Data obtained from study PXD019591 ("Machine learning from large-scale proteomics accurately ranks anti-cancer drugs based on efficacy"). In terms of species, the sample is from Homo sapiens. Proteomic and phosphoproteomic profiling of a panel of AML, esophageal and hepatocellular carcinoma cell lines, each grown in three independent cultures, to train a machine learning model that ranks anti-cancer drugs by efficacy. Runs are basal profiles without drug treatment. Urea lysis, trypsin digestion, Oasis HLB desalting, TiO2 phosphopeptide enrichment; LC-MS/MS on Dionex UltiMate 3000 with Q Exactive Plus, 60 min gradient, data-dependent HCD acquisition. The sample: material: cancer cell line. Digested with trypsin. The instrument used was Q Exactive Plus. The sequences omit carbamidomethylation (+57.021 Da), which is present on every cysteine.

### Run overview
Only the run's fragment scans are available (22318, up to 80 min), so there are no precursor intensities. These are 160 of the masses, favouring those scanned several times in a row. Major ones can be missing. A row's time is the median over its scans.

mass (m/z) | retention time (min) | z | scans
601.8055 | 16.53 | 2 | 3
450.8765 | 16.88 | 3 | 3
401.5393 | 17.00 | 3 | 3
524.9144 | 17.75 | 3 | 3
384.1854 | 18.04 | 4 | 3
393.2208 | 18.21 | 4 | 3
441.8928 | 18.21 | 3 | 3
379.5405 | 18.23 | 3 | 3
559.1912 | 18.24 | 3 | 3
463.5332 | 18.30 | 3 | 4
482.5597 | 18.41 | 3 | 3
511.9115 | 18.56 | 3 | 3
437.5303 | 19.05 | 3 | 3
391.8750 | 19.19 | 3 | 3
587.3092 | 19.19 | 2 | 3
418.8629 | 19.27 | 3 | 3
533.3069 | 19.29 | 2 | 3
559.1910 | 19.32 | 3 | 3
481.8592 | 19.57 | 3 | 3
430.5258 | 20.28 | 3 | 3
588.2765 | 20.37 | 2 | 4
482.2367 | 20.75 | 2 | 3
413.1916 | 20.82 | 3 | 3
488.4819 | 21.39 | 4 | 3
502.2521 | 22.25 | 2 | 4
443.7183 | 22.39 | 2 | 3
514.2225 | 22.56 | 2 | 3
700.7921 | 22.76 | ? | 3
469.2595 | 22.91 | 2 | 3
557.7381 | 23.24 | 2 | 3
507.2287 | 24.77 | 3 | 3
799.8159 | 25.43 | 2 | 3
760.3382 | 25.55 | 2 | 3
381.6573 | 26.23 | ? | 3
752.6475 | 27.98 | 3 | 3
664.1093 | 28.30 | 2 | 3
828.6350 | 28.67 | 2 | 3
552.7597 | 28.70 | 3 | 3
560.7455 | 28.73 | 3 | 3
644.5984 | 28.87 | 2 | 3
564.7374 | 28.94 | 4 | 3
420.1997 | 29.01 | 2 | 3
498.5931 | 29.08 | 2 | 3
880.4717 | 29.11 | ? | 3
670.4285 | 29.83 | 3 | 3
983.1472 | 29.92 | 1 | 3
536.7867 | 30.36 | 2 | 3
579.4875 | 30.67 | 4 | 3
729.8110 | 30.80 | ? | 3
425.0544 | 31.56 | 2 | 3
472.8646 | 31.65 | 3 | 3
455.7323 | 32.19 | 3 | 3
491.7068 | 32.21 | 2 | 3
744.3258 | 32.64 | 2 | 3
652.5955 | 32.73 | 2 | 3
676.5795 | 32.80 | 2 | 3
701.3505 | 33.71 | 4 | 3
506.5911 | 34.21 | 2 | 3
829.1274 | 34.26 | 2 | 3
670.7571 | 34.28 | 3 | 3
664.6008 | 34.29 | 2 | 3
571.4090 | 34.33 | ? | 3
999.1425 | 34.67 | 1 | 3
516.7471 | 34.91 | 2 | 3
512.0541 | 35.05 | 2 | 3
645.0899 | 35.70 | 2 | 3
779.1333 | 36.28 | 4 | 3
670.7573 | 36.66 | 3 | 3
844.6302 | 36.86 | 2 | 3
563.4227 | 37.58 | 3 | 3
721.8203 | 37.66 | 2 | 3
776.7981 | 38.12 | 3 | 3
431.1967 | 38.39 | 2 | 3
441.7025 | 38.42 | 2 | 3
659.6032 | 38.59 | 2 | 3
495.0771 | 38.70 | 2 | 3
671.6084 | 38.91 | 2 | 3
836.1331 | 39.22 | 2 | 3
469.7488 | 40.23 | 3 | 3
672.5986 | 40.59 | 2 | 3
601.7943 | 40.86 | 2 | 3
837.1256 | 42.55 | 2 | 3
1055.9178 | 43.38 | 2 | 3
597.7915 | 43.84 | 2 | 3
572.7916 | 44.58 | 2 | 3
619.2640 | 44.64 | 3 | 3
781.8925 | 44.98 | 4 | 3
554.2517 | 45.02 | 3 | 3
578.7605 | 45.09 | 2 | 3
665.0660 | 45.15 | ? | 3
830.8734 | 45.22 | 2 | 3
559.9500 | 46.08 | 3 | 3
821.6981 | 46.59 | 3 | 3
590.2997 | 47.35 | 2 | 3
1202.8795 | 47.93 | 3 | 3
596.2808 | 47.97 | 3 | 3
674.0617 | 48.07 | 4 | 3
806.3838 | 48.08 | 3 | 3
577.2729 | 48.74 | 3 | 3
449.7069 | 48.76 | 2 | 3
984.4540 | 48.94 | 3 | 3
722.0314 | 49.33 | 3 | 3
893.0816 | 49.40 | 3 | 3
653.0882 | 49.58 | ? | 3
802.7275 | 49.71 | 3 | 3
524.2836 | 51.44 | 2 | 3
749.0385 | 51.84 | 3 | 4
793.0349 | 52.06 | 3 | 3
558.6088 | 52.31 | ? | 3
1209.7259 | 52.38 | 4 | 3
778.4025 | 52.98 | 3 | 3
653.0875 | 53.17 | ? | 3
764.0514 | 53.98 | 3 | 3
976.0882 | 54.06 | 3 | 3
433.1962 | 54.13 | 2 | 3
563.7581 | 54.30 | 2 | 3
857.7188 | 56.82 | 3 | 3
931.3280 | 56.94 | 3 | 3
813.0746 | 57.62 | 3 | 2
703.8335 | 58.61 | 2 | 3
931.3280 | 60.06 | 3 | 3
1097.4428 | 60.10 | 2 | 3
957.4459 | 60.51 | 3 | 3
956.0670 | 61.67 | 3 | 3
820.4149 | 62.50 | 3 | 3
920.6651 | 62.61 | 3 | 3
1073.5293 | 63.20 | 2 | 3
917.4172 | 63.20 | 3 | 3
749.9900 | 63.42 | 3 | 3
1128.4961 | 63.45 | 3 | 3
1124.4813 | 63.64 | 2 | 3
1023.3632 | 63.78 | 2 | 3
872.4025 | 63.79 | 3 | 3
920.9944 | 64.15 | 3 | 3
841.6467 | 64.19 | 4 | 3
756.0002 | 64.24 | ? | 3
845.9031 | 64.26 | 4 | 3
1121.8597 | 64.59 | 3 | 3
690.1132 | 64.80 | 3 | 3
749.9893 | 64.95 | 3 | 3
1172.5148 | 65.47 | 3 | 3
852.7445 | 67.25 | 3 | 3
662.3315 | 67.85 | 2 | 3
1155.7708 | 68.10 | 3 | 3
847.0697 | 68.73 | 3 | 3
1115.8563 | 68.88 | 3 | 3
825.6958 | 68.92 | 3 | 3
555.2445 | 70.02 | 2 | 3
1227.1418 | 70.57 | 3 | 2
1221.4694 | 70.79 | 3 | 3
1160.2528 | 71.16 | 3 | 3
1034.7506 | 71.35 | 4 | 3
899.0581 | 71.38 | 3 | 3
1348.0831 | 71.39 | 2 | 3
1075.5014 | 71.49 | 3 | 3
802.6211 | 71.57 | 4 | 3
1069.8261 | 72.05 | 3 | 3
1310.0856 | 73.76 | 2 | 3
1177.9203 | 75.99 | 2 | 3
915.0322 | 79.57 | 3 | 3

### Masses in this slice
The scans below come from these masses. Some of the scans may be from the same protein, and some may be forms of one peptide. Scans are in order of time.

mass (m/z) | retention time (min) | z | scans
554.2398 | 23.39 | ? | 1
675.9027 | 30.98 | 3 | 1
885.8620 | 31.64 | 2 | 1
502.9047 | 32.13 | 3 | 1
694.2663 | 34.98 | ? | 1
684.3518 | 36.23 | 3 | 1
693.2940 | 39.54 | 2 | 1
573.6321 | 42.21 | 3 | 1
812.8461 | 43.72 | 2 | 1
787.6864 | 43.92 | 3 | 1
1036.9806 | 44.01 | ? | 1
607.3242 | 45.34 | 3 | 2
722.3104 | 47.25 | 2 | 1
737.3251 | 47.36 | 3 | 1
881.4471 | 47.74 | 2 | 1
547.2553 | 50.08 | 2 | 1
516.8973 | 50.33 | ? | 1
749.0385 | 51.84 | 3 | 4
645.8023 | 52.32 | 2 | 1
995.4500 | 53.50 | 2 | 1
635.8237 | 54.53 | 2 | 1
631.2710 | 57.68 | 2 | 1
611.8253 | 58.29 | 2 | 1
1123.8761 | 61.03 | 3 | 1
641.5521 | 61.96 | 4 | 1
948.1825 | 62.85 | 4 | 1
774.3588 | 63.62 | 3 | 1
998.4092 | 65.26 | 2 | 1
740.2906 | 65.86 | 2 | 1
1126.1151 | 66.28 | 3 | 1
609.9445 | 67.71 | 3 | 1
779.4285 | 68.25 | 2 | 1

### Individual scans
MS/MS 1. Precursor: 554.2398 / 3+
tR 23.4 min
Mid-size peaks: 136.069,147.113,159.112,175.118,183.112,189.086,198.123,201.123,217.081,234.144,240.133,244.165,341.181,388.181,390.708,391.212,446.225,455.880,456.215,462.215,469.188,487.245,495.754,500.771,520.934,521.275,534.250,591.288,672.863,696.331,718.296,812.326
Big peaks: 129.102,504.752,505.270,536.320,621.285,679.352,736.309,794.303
Peptide: KSS[Phospho]PSTGSLDSGNESK 0.40; else KSSPST[Phospho]GSLDSGNESK 0.20; else KS[Phospho]SPSTGSLDSGNESK 0.15; else KSSPS[Phospho]TGSLDSGNESK 0.10
The site of the modification is ambiguous.
Peaks accounted for under the best match: 147.113 y1, 234.144 y2, 534.250 y5, 621.285 y6, 736.309 y7, 812.326 b8, 129.102 y1-H2O, 718.296 y7-H2O, 198.123 b2-H2O, 794.303 b8-H2O

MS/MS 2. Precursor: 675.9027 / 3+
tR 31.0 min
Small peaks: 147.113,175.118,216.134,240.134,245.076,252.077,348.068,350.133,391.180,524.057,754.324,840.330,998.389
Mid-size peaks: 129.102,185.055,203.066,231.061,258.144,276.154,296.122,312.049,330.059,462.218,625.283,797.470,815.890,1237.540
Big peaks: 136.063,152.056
Peptide: DDES[Phospho]DEKEDEEYADEK 0.99
Peaks accounted for: 147.113 y1, 276.154 y2, 391.180 y3, 462.218 y4, 625.283 y5, 754.324 y6, 998.389 y8, 231.061 b2, 129.102 y1-H2O, 258.144 y2-H2O, 203.066 a2, 350.133 int. YAD

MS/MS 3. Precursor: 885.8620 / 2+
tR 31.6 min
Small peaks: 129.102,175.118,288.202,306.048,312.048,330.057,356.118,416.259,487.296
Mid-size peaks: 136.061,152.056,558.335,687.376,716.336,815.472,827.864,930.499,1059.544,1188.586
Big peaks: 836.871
Peptide: GS[Phospho]DNEEEDKEAAQLR 0.99
Peaks accounted for: 175.118 y1, 288.202 y2, 416.259 y3, 487.296 y4, 558.335 y5, 687.376 y6, 815.472 y7, 930.499 y8, 1059.544 y9, 1188.586 y10, 716.336 y12++, 356.118 b4-H3PO4, 836.871 p-H3PO4++

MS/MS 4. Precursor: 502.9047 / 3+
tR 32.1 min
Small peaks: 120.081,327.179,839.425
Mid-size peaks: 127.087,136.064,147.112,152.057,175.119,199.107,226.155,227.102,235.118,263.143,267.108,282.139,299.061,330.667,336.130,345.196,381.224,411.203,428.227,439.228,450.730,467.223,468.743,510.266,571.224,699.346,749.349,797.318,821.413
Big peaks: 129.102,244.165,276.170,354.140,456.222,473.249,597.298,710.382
Peptide: KFS[Phospho]QPELSEHPK 0.99
Peaks accounted for: 147.112 y1, 244.165 y2, 381.224 y3, 510.266 y4, 597.298 y5, 710.382 y6, 839.425 y7, 468.743 y8++, 276.170 b2, 571.224 b4, 797.318 b6, 129.102 y1-H2O, 226.155 y2-H2O, 821.413 y7-H2O, 473.249 b4-H3PO4, 699.346 b6-H3PO4, 199.107 int. PE-CO, 227.102 int. PE, 235.118 int. HP, 267.108 int. EH, 336.130 int. SEH-H2O, 354.140 int. SEH, 467.223 int. LSEH, 120.081 imm(F)

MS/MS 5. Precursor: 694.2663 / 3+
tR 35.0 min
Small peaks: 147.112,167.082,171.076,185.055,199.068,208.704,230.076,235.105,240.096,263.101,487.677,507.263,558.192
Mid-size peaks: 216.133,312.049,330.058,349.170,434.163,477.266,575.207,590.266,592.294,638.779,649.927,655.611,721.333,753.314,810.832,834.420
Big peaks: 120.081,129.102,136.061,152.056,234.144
Peptide: QSFDDNDS[Phospho]EELEDKDSK 0.95
Peaks accounted for: 147.112 y1, 234.144 y2, 349.170 y3, 477.266 y4, 592.294 y5, 721.333 y6, 834.420 y7, 129.102 y1-H2O, 216.133 y2-H2O, 638.779 y11-H3PO4++, 753.314 y13-H3PO4++, 810.832 y14-H3PO4++, 199.068 b2-NH3, 575.207 b5-H2O, 230.076 int. DN, 235.105 int. SF, 263.101 int. FD, 120.081 imm(F)

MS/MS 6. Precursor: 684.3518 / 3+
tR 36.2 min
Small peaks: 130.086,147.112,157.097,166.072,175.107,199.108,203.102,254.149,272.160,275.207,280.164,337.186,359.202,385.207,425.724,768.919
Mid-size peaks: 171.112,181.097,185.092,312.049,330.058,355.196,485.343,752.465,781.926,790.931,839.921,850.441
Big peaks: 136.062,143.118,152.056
Peptide: AVTTPTVSSGQATPTS[Phospho]PIKK 0.80; else AVTTPTVSSGQATPT[Phospho]SPIKK 0.10
The site of the modification is ambiguous.
Peaks accounted for under the best match: 147.112 y1, 275.207 y2, 485.343 y4, 850.441 y7, 425.724 y7++, 839.921 y16++, 171.112 b2, 272.160 b3, 130.086 y1-NH3, 752.465 y7-H3PO4, 790.931 y16-H3PO4++, 254.149 b3-H2O, 355.196 b4-H2O, 143.118 a2, 175.107 int. TT-CO, 181.097 int. TP-H2O, 185.092 int. TT-H2O, 199.108 int. TP, 203.102 int. TT, 385.207 int. PTVS

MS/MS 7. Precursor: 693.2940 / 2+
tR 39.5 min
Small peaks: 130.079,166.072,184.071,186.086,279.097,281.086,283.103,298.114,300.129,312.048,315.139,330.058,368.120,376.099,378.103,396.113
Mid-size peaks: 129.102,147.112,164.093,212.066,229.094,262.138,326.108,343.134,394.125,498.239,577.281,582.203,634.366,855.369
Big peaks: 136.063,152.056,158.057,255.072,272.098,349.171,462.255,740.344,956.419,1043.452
Peptide: [Carbamyl]-NNASTDYDLSDK 0.85
Peaks accounted for: 147.112 y1, 262.138 y2, 349.171 y3, 462.255 y4, 577.281 y5, 740.344 y6, 855.369 y7, 956.419 y8, 1043.452 y9, 158.057 b1, 272.098 b2, 343.134 b3, 129.102 y1-H2O, 255.072 b2-NH3, 326.108 b3-NH3, 315.139 a3, 186.086 int. NA, 279.097 int. DY, 394.125 int. DYD

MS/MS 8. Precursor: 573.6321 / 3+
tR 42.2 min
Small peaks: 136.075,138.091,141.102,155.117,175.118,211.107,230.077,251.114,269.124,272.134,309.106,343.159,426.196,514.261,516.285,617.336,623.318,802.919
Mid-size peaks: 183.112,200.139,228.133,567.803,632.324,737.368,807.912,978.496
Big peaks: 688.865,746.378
Peptide: NLDIERPTYTNLNR 0.99
Peaks accounted for: 175.118 y1, 516.285 y4, 617.336 y5, 978.496 y8, 567.803 y9++, 632.324 y10++, 688.865 y11++, 746.378 y12++, 802.919 y13++, 228.133 b2, 343.159 b3, 272.134 y2-NH3, 623.318 y10-H2O++, 737.368 y12-H2O++, 211.107 b2-NH3, 200.139 a2, 514.261 int. DIER, 136.075 imm(Y)

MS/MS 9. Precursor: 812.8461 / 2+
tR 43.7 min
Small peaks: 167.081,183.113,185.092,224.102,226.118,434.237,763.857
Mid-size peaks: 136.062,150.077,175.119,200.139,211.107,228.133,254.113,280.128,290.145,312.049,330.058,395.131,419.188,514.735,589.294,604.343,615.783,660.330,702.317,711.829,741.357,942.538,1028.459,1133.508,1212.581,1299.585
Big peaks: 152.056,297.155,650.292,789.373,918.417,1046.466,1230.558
Peptide: NLS[Phospho]PSQEEAGLEDGV 0.90
Peaks accounted for: 419.188 y4, 589.294 y6, 660.330 y7, 789.373 y8, 918.417 y9, 1046.466 y10, 1133.508 y11, 1230.558 y12, 228.133 b2, 395.131 b3, 1028.459 y10-H2O, 1299.585 y13-H3PO4, 211.107 b2-NH3, 297.155 b3-H3PO4, 200.139 a2, 763.857 p-H3PO4++, 167.081 int. PS-H2O, 185.092 int. PS

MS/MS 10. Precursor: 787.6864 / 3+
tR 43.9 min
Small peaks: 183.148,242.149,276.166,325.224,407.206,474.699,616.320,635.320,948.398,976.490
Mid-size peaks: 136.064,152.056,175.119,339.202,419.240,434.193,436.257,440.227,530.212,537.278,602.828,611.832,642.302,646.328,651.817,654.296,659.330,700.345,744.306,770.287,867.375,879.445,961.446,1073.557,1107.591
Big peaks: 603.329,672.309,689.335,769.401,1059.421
Peptide: LQQQHS[Phospho]EQPPLQPS[Phospho]PVMTR 0.99
Peaks accounted for: 175.119 y1, 276.166 y2, 407.206 y3, 603.329 y5, 867.375 y7, 434.193 y7++, 651.817 y11++, 242.149 b2, 635.320 b5, 1059.421 b8, 530.212 b8++, 769.401 y7-H3PO4, 1107.591 y10-H3PO4, 602.828 y11-H3PO4++, 961.446 b8-H3PO4, 339.202 int. PLQ, 436.257 int. QPPL

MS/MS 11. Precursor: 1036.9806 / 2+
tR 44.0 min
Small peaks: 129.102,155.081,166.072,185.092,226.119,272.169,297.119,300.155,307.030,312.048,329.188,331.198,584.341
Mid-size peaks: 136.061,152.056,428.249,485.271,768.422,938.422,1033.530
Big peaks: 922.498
Peptide: ALSGTS[Phospho]PDDVQPGPSVGPPSK 0.75; else ALSGT[Phospho]SPDDVQPGPSVGPPSK 0.10
The site of the modification is ambiguous.
Peaks accounted for under the best match: 331.198 y3, 428.249 y4, 485.271 y5, 584.341 y6, 768.422 y8, 922.498 y10, 129.102 y1-H2O, 1033.530 y11-NH3, 155.081 int. PG, 185.092 int. PS, 226.119 int. QP

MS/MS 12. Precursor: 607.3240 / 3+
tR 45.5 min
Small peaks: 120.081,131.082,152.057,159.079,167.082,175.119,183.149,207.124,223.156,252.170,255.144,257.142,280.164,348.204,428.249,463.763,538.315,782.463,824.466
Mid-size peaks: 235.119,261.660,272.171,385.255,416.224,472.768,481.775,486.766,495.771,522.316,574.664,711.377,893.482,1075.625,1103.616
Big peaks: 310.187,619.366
Peptide: ASTRPPTLS[Phospho]PIPHIPR 0.99
Peaks accounted for: 175.119 y1, 272.171 y2, 385.255 y3, 522.316 y4, 261.660 y4++, 619.366 y5, 310.187 y5++, 159.079 b2, 416.224 b4, 257.142 b5++, 711.377 b7, 824.466 b8, 255.144 y2-NH3, 782.463 y14-H3PO4++, 893.482 b9-H3PO4, 495.771 b10-H3PO4++, 1103.616 b11-H3PO4, 131.082 a2, 574.664 p-H3PO4+++, 207.124 int. PH-CO, 235.119 int. PH, 348.204 int. IPH

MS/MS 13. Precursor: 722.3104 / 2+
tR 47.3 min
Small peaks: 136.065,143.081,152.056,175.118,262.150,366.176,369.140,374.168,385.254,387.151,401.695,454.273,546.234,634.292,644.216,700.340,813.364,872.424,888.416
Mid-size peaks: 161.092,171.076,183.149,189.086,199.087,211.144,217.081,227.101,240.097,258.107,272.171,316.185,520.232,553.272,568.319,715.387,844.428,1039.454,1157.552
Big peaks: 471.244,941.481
Peptide: TSSEPEFNS[Phospho]LPR 0.99
Peaks accounted for: 175.118 y1, 272.171 y2, 385.254 y3, 813.364 y6, 1039.454 y8, 520.232 y8++, 189.086 b2, 454.273 y4-H3PO4, 568.319 y5-H3PO4, 715.387 y6-H3PO4, 844.428 y7-H3PO4, 941.481 y8-H3PO4, 471.244 y8-H3PO4++, 1157.552 y10-H3PO4, 171.076 b2-H2O, 258.107 b3-H2O, 387.151 b4-H2O, 161.092 a2, 183.149 int. LP-CO, 211.144 int. LP, 217.081 int. SE, 227.101 int. EP, 374.168 int. PEF

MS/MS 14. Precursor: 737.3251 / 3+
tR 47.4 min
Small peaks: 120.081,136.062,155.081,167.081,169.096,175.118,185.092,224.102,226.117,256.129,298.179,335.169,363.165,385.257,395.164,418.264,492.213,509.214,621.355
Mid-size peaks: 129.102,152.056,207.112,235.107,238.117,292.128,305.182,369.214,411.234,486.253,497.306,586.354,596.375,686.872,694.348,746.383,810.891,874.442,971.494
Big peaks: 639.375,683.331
Peptide: SFGAEPSAPGGGGS[Phospho]PGACPALGTK 0.90
Peaks accounted for: 305.182 y3, 418.264 y4, 586.354 y6, 746.383 y7, 874.442 y9, 971.494 y10, 486.253 y10++, 235.107 b2, 292.128 b3, 363.165 b4, 129.102 y1-H2O, 683.331 y16-H3PO4++, 810.891 y19-H3PO4++, 207.112 a2, 335.169 a4, 155.081 int. PG, 167.081 int. PS-H2O, 169.096 int. AP, 185.092 int. PS, 226.117 int. APG, 238.117 int. PSA-H2O, 256.129 int. PSA, 120.081 imm(F)

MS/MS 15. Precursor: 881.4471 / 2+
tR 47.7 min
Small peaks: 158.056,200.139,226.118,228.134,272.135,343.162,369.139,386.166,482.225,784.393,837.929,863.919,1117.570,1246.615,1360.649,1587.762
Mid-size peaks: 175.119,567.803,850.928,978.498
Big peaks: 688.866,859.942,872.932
Peptide: [Carbamyl]-NLDIERPTYTNLNR 0.40
Peaks accounted for: 175.119 y1, 978.498 y8, 567.803 y9++, 688.866 y11++, 158.056 b1, 386.166 b3, 784.393 b6, 1360.649 b11, 1587.762 b13, 272.135 y2-NH3, 1117.570 y9-NH3, 369.139 b3-NH3, 482.225 b4-NH3, 872.932 p-NH3++, 200.139 int. NL-CO, 228.134 int. NL

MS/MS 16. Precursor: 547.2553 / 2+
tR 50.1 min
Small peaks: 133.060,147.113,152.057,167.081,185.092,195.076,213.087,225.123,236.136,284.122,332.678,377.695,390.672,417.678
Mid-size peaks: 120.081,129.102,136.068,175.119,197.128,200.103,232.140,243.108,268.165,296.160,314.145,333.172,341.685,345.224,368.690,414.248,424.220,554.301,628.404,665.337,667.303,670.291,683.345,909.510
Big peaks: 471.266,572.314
Peptide: [Gln->pyro-Glu]-QLAQTGS[Phospho]LGR 0.99
Peaks accounted for: 175.119 y1, 232.140 y2, 345.224 y3, 670.291 y6, 225.123 b2, 296.160 b3, 424.220 b4, 414.248 y4-H3PO4, 471.266 y5-H3PO4, 236.136 y5-H3PO4++, 572.314 y6-H3PO4, 390.672 y7-H2O++, 197.128 a2, 268.165 a3, 200.103 int. AQ

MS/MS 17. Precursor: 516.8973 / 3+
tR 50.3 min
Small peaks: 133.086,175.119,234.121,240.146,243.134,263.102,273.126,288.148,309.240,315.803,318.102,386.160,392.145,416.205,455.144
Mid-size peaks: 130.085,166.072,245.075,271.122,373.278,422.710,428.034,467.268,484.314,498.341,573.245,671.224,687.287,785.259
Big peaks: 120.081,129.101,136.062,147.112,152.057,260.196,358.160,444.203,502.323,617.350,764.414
Peptide: MRS[Phospho]SENFDELLK 0.65; else MRSS[Phospho]ENFDELLK 0.30
The site of the modification is ambiguous.
Peaks accounted for under the best match: 147.112 y1, 260.196 y2, 373.278 y3, 502.323 y4, 617.350 y5, 764.414 y6, 288.148 b2, 455.144 b3, 671.224 b5, 785.259 b6, 129.101 y1-H2O, 130.085 y1-NH3, 484.314 y4-H2O, 271.122 b2-NH3, 444.203 b4-H3PO4, 573.245 b5-H3PO4, 687.287 b6-H3PO4, 243.134 int. EL, 245.075 int. DE, 263.102 int. FD, 358.160 int. DEL, 392.145 int. FDE, 120.081 imm(F)

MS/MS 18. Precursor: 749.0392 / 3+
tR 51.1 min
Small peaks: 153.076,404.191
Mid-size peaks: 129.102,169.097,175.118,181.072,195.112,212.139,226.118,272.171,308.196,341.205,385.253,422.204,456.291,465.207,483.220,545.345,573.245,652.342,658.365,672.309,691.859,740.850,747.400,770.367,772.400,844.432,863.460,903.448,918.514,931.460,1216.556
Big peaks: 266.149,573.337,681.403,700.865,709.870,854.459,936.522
Peptide: SSPPAPPLPPGSGS[Phospho]PGTPQALPR 0.80; else SSPPAPPLPPGS[Phospho]GSPGTPQALPR 0.10
The site of the modification is ambiguous.
Peaks accounted for under the best match: 175.118 y1, 272.171 y2, 385.253 y3, 456.291 y4, 681.403 y6, 341.205 y6++, 936.522 y9, 903.448 y18++, 747.400 b8, 918.514 y9-H2O, 652.342 y14-H3PO4++, 700.865 y15-H3PO4++, 740.850 y15-H2O++, 854.459 y18-H3PO4++, 422.204 b5-H2O, 169.097 int. PA, 195.112 int. PP, 226.118 int. PQ, 266.149 int. PPA, 308.196 int. PPL, 573.337 int. PPAPPL

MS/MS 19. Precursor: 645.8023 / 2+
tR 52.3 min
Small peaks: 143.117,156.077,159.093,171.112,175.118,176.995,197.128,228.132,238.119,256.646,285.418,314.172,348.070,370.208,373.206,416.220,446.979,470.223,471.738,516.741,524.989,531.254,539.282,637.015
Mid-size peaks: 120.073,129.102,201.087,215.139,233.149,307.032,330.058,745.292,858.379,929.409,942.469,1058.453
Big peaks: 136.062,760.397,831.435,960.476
Peptide: KTGS[Phospho]YGALAEIT 0.70; else KT[Phospho]GSYGALAEIT 0.15
The site of the modification is ambiguous.
Peaks accounted for under the best match: 233.149 y2, 745.292 b7, 858.379 b8, 929.409 b9, 1058.453 b10, 215.139 y2-H2O, 760.397 b8-H3PO4, 831.435 b9-H3PO4, 416.220 b9-H3PO4++, 960.476 b10-H3PO4, 201.087 int. AE, 314.172 int. LAE

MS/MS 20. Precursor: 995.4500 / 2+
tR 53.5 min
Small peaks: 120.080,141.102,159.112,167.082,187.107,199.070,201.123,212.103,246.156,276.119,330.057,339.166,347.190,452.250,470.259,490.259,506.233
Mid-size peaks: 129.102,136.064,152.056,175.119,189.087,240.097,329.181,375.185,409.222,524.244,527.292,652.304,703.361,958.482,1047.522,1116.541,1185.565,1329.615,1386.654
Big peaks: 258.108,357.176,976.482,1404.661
Peptide: STSVLGGSSS[Phospho]APNLQDYAR 0.85; else STSVLGGS[Phospho]SSAPNLQDYAR 0.10
The site of the modification is ambiguous.
Peaks accounted for under the best match: 175.119 y1, 246.156 y2, 409.222 y3, 524.244 y4, 652.304 y5, 976.482 y8, 1047.522 y9, 189.087 b2, 276.119 b3, 375.185 b4, 506.233 y4-H2O, 958.482 y8-H2O, 1116.541 y10-H3PO4, 1404.661 y14-H3PO4, 258.108 b3-H2O, 357.176 b4-H2O, 470.259 b5-H2O, 347.190 a4, 159.112 int. SV-CO, 187.107 int. SV, 212.103 int. PN

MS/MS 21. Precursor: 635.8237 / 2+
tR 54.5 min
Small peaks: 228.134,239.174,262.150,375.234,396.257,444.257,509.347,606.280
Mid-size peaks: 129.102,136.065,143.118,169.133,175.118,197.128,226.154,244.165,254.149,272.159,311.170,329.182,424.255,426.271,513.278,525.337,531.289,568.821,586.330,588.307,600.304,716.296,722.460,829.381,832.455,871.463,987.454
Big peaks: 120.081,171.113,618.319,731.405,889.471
Peptide: LGLGTLSSS[Phospho]LSR 0.90; else LGLGTLSS[Phospho]SLSR 0.10
The site of the modification is ambiguous.
Peaks accounted for under the best match: 175.118 y1, 262.150 y2, 375.234 y3, 716.296 y6, 829.381 y7, 987.454 y9, 171.113 b2, 444.257 y4-H3PO4, 531.289 y5-H3PO4, 618.319 y6-H3PO4, 731.405 y7-H3PO4, 832.455 y8-H3PO4, 889.471 y9-H3PO4, 424.255 b5-H2O, 143.118 a2, 228.134 int. GLG, 254.149 int. LGT-H2O, 272.159 int. LGT, 329.182 int. GLGT

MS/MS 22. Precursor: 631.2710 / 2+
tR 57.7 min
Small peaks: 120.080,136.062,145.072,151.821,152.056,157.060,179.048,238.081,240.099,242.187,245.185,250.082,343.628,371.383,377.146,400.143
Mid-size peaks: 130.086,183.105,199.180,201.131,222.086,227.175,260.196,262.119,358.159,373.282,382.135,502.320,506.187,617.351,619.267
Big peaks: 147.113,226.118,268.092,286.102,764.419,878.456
Peptide: SS[Phospho]ENFDELLK 0.55; else S[Phospho]SENFDELLK 0.45
The site of the modification is ambiguous.
Peaks accounted for under the best match: 147.113 y1, 260.196 y2, 373.282 y3, 502.320 y4, 617.351 y5, 764.419 y6, 878.456 y7, 130.086 y1-NH3, 242.187 y2-H2O, 157.060 b2-H3PO4, 286.102 b3-H3PO4, 400.143 b4-H3PO4, 199.180 int. LL-CO, 227.175 int. LL, 262.119 int. NF, 358.159 int. DEL, 377.146 int. NFD, 506.187 int. ENFD, 120.080 imm(F)

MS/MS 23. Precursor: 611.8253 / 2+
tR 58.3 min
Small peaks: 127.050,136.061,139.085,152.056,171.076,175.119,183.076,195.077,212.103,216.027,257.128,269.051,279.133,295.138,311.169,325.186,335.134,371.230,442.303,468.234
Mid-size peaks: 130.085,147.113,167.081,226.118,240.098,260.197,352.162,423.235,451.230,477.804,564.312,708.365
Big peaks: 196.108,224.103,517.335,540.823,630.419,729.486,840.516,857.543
Peptide: TS[Phospho]PQVLGSILK 0.80; else T[Phospho]SPQVLGSILK 0.20
The site of the modification is ambiguous.
Peaks accounted for under the best match: 147.113 y1, 260.197 y2, 517.335 y5, 630.419 y6, 729.486 y7, 857.543 y8, 477.804 y9++, 269.051 b2, 130.085 y1-NH3, 442.303 y4-H2O, 840.516 y8-NH3, 171.076 b2-H3PO4, 226.118 int. PQ, 325.186 int. PQV, 371.230 int. LGSI

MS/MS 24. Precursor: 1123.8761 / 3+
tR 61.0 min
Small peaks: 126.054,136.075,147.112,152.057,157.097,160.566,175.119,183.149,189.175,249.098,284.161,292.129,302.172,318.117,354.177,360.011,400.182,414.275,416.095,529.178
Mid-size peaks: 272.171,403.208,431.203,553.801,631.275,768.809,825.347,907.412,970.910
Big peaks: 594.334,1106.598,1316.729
Peptide: [Gln->pyro-Glu]-QHS[Phospho]LPSSEHLGADGGLYQIPLPSSQIPPQPR 0.90
Peaks accounted for: 175.119 y1, 272.171 y2, 594.334 y5, 1106.598 y10, 553.801 y10++, 1316.729 y12, 249.098 b2, 416.095 b3, 529.178 b4, 768.809 b15++, 825.347 b16++, 970.910 b18++, 318.117 b3-H3PO4, 431.203 b4-H3PO4, 292.129 int. YQ, 400.182 int. PSSQ, 136.075 imm(Y)

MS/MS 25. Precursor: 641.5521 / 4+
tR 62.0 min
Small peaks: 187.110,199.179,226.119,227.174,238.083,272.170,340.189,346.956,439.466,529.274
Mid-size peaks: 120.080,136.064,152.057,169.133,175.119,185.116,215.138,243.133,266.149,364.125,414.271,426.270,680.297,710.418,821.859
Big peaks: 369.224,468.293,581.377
Peptide: LEPVS[Phospho]PPS[Phospho]PPHTDPELELVPPR 0.60; else LEPVSPPS[Phospho]PPHT[Phospho]DPELELVPPR 0.15; else LEPVS[Phospho]PPSPPHT[Phospho]DPELELVPPR 0.15
The site of the modification is ambiguous.
Peaks accounted for under the best match: 175.119 y1, 272.170 y2, 369.224 y3, 185.116 y3++, 468.293 y4, 581.377 y5, 710.418 y6, 243.133 b2, 340.189 b3, 821.859 b15-H3PO4++, 215.138 a2, 364.125 int. PVS[Phospho]

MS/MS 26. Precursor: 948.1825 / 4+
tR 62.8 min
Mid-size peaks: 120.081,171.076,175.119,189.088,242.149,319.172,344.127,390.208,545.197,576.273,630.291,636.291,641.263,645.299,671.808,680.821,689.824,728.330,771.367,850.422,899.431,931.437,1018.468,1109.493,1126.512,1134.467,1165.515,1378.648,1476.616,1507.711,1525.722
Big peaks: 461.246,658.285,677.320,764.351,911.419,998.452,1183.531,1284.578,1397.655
Peptide: STST[Phospho]PNVHMVSTTAPMDSNLIQLTGQSFSTDAAGSR 0.55; else STS[Phospho]TPNVHMVSTTAPMDSNLIQLTGQSFSTDAAGSR 0.20
The site of the modification is ambiguous.
Peaks accounted for under the best match: 175.119 y1, 319.172 y3, 390.208 y4, 461.246 y5, 576.273 y6, 677.320 y7, 764.351 y8, 911.419 y9, 998.452 y10, 1126.512 y11, 1183.531 y12, 1284.578 y13, 1397.655 y14, 1525.722 y15, 189.088 b2, 1134.467 b10, 1109.493 y11-NH3, 1165.515 y12-H2O, 1507.711 y15-H2O, 171.076 b2-H2O, 1476.616 b14-H2O, 242.149 int. IQ, 344.127 int. PMD, 658.285 int. PMDSNL, 120.081 imm(F)

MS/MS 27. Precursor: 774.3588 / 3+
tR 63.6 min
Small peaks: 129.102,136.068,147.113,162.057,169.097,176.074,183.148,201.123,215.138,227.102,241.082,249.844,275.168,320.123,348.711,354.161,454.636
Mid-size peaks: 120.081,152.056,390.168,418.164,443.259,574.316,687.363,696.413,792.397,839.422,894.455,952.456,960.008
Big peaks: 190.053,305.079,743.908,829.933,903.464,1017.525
Peptide: [Acetyl]-M[Oxidation]DLFGDLPEPERS[Phospho]PRPAAGK 0.99
Peaks accounted for: 147.113 y1, 275.168 y3, 443.259 y5, 696.413 y7, 348.711 y7++, 952.456 y17++, 190.053 b1, 305.079 b2, 418.164 b3, 129.102 y1-H2O, 574.316 y11-H3PO4++, 687.363 y13-H3PO4++, 743.908 y14-H3PO4++, 829.933 y16-H3PO4++, 903.464 y17-H3PO4++, 960.008 y18-H3PO4++, 1017.525 y19-H3PO4++, 241.082 b2-CH4SO, 162.057 a1, 390.168 a3, 169.097 int. PA, 227.102 int. PE, 320.123 int. FGD, 120.081 imm(F)

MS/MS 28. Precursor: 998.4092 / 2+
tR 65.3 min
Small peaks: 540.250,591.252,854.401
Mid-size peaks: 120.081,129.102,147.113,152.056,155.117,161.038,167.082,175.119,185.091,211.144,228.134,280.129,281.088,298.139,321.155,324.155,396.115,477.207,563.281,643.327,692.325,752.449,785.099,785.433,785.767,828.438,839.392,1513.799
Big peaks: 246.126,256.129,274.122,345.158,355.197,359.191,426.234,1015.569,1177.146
Peptide: CIAMMCNEFFEGFPDK 0.90
Peaks accounted for: 147.113 y1, 359.191 y3, 563.281 y5, 692.325 y6, 839.392 y7, 274.122 b2, 345.158 b3, 129.102 y1-H2O, 246.126 a2, 120.081 imm(F)

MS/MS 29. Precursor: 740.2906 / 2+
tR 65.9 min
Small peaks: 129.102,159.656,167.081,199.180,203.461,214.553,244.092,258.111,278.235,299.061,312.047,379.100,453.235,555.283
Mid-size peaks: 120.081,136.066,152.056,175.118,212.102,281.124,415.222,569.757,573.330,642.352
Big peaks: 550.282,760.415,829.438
Peptide: SSS[Phospho]PNS[Phospho]PLPMFR 0.60; else SS[Phospho]SPNS[Phospho]PLPMFR 0.20; else S[Phospho]SSPNS[Phospho]PLPMFR 0.15
The site of the modification is ambiguous.
Peaks accounted for under the best match: 175.118 y1, 550.282 y4, 760.415 y6, 569.757 y9++, 829.438 y7-H3PO4, 415.222 y7-H3PO4++, 244.092 b3-H3PO4, 212.102 int. PN, 379.100 int. S[Phospho]PN, 120.081 imm(F)

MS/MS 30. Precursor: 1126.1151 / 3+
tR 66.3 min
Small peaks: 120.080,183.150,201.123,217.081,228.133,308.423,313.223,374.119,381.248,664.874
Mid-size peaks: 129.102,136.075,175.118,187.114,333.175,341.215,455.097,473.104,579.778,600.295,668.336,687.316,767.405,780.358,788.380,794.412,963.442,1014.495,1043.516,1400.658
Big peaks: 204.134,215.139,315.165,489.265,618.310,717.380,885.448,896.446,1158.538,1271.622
Peptide: VREPGEVEFDIEEDY[Phospho]TT[Phospho]DEDMVEGVEGK 0.30; else VREPGEVEFDIEEDYT[Phospho]T[Phospho]DEDMVEGVEGK 0.30; else VREPGEVEFDIEEDY[Phospho]T[Phospho]TDEDMVEGVEGK 0.25
The site of the modification is ambiguous.
Peaks accounted for under the best match: 204.134 y2, 333.175 y3, 489.265 y5, 618.310 y6, 717.380 y7, 963.442 y9, 668.336 b6, 767.405 b7, 896.446 b8, 1043.516 b9, 1158.538 b10, 579.778 b10++, 1271.622 b11, 1400.658 b12, 129.102 y1-H2O, 315.165 y3-H2O, 600.295 y6-H2O, 120.080 b2-NH3++, 374.119 int. EED, 136.075 imm(Y)

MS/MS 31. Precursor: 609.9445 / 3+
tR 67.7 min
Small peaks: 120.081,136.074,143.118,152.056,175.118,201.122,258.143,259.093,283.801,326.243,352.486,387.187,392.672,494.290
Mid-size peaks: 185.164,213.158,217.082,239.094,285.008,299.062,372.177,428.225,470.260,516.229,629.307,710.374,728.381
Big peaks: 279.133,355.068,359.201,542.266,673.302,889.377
Peptide: SGLEELVLSEMNS[Phospho]PSR 0.99
Peaks accounted for: 175.118 y1, 359.201 y3, 258.143 b3, 387.187 b4, 516.229 b5, 629.307 b6, 728.381 b7, 428.225 y4-H3PO4, 542.266 y5-H3PO4, 673.302 y6-H3PO4, 889.377 y8-H3PO4, 710.374 b7-H2O, 185.164 int. LV-CO, 201.122 int. LS, 213.158 int. LV, 217.082 int. SE, 259.093 int. EE, 326.243 int. LVL, 372.177 int. LEE

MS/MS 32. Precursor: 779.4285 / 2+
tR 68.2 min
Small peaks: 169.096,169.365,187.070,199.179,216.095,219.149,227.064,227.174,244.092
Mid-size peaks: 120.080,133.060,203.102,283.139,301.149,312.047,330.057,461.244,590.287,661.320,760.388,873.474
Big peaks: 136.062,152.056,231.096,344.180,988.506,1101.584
Peptide: TELLLDLVAEAQSR 0.99
Peaks accounted for: 461.244 y4, 590.287 y5, 661.320 y6, 760.388 y7, 873.474 y8, 988.506 y9, 1101.584 y10, 231.096 b2, 344.180 b3, 203.102 a2, 199.179 int. LL-CO, 216.095 int. QS, 227.174 int. LL

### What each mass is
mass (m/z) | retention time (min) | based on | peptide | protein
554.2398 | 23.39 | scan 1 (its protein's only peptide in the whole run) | KSS[Phospho]PSTGSLDSGNESK (site uncertain) | ACAP2 (rests on one peptide)
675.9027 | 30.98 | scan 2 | DDES[Phospho]DEKEDEEYADEK | HTATSF1
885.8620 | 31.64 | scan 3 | GS[Phospho]DNEEEDKEAAQLR | EEF1D
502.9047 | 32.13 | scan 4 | KFS[Phospho]QPELSEHPK | PRAM1
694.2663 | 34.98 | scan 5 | QSFDDNDS[Phospho]EELEDKDSK | EIF5B
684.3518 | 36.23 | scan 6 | AVTTPTVSSGQATPTS[Phospho]PIKK (site uncertain) | PPP1R12A
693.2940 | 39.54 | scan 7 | [Carbamyl]-NNASTDYDLSDK | RPL3
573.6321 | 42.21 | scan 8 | NLDIERPTYTNLNR | TUBA1B (or a close relative)
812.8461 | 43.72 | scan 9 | NLS[Phospho]PSQEEAGLEDGV | PARN
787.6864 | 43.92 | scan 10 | LQQQHS[Phospho]EQPPLQPS[Phospho]PVMTR | TOR1AIP1
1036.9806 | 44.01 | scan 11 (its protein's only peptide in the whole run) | ALSGTS[Phospho]PDDVQPGPSVGPPSK (site uncertain) | NOSIP (rests on one peptide)
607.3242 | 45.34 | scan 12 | ASTRPPTLS[Phospho]PIPHIPR | RB1
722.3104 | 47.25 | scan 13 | TSSEPEFNS[Phospho]LPR | PRAM1
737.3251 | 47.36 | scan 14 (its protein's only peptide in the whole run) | SFGAEPSAPGGGGS[Phospho]PGACPALGTK | RTN3 (rests on one peptide)
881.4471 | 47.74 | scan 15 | [Carbamyl]-NLDIERPTYTNLNR (only a guess) | TUBA1B (or a close relative), if the peptide is right
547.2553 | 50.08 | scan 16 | [Gln->pyro-Glu]-QLAQTGS[Phospho]LGR | SH3BP1
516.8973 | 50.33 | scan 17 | MRS[Phospho]SENFDELLK (site uncertain) | CRABP1
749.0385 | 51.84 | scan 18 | SSPPAPPLPPGSGS[Phospho]PGTPQALPR (site uncertain) | SH3BP1
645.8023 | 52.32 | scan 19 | KTGS[Phospho]YGALAEIT (site uncertain) | PPP1R12A
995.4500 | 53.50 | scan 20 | STSVLGGSSS[Phospho]APNLQDYAR (site uncertain) | PPIP5K2
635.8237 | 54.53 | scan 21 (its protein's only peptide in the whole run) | LGLGTLSSS[Phospho]LSR (site uncertain) | SBF1 (rests on one peptide)
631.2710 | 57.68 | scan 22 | SS[Phospho]ENFDELLK (site uncertain) | CRABP1
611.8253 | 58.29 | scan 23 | TS[Phospho]PQVLGSILK (site uncertain) | NUFIP2
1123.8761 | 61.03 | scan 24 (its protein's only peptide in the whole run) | [Gln->pyro-Glu]-QHS[Phospho]LPSSEHLGADGGLYQIPLPSSQIPPQPR | NCKIPSD (rests on one peptide)
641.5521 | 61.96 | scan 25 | LEPVS[Phospho]PPS[Phospho]PPHTDPELELVPPR (site uncertain) | NCOR2
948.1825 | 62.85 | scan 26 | STST[Phospho]PNVHMVSTTAPMDSNLIQLTGQSFSTDAAGSR (uncertain) | ARAF, if the peptide is right
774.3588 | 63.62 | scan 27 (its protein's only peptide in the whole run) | [Acetyl]-M[Oxidation]DLFGDLPEPERS[Phospho]PRPAAGK | ILKAP (rests on one peptide)
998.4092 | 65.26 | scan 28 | CIAMMCNEFFEGFPDK | S100A4
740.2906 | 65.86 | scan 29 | SSS[Phospho]PNS[Phospho]PLPMFR (site uncertain) | DENND4A
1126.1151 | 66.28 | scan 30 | VREPGEVEFDIEEDY[Phospho]TT[Phospho]DEDMVEGVEGK (site uncertain) | PHF8
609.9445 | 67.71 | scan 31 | SGLEELVLSEMNS[Phospho]PSR | GRIPAP1
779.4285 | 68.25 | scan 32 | TELLLDLVAEAQSR | GPSM3

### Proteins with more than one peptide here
- Scans 4 and 13: 2 peptides of PML-RARA-regulated adapter molecule 1 (PRAM1, Q96QH2). These scans cover residues 46-57 and 332-343 of its 670 residues.
- Scans 6 and 19: 2 peptides of Protein phosphatase 1 regulatory subunit 12A (PPP1R12A, O14974). These scans cover residues 394-413 and 442-453 of its 1030 residues.
- Scans 16 and 18: 2 peptides of SH3 domain-binding protein 1 (SH3BP1, Q9Y3L3). These scans cover residues 11-20 and 585-607 of its 701 residues.
- Scans 17 and 22: 2 peptides of Cellular retinoic acid-binding protein 1 (CRABP1, P29762). These scans cover residues 10-21 of its 137 residues.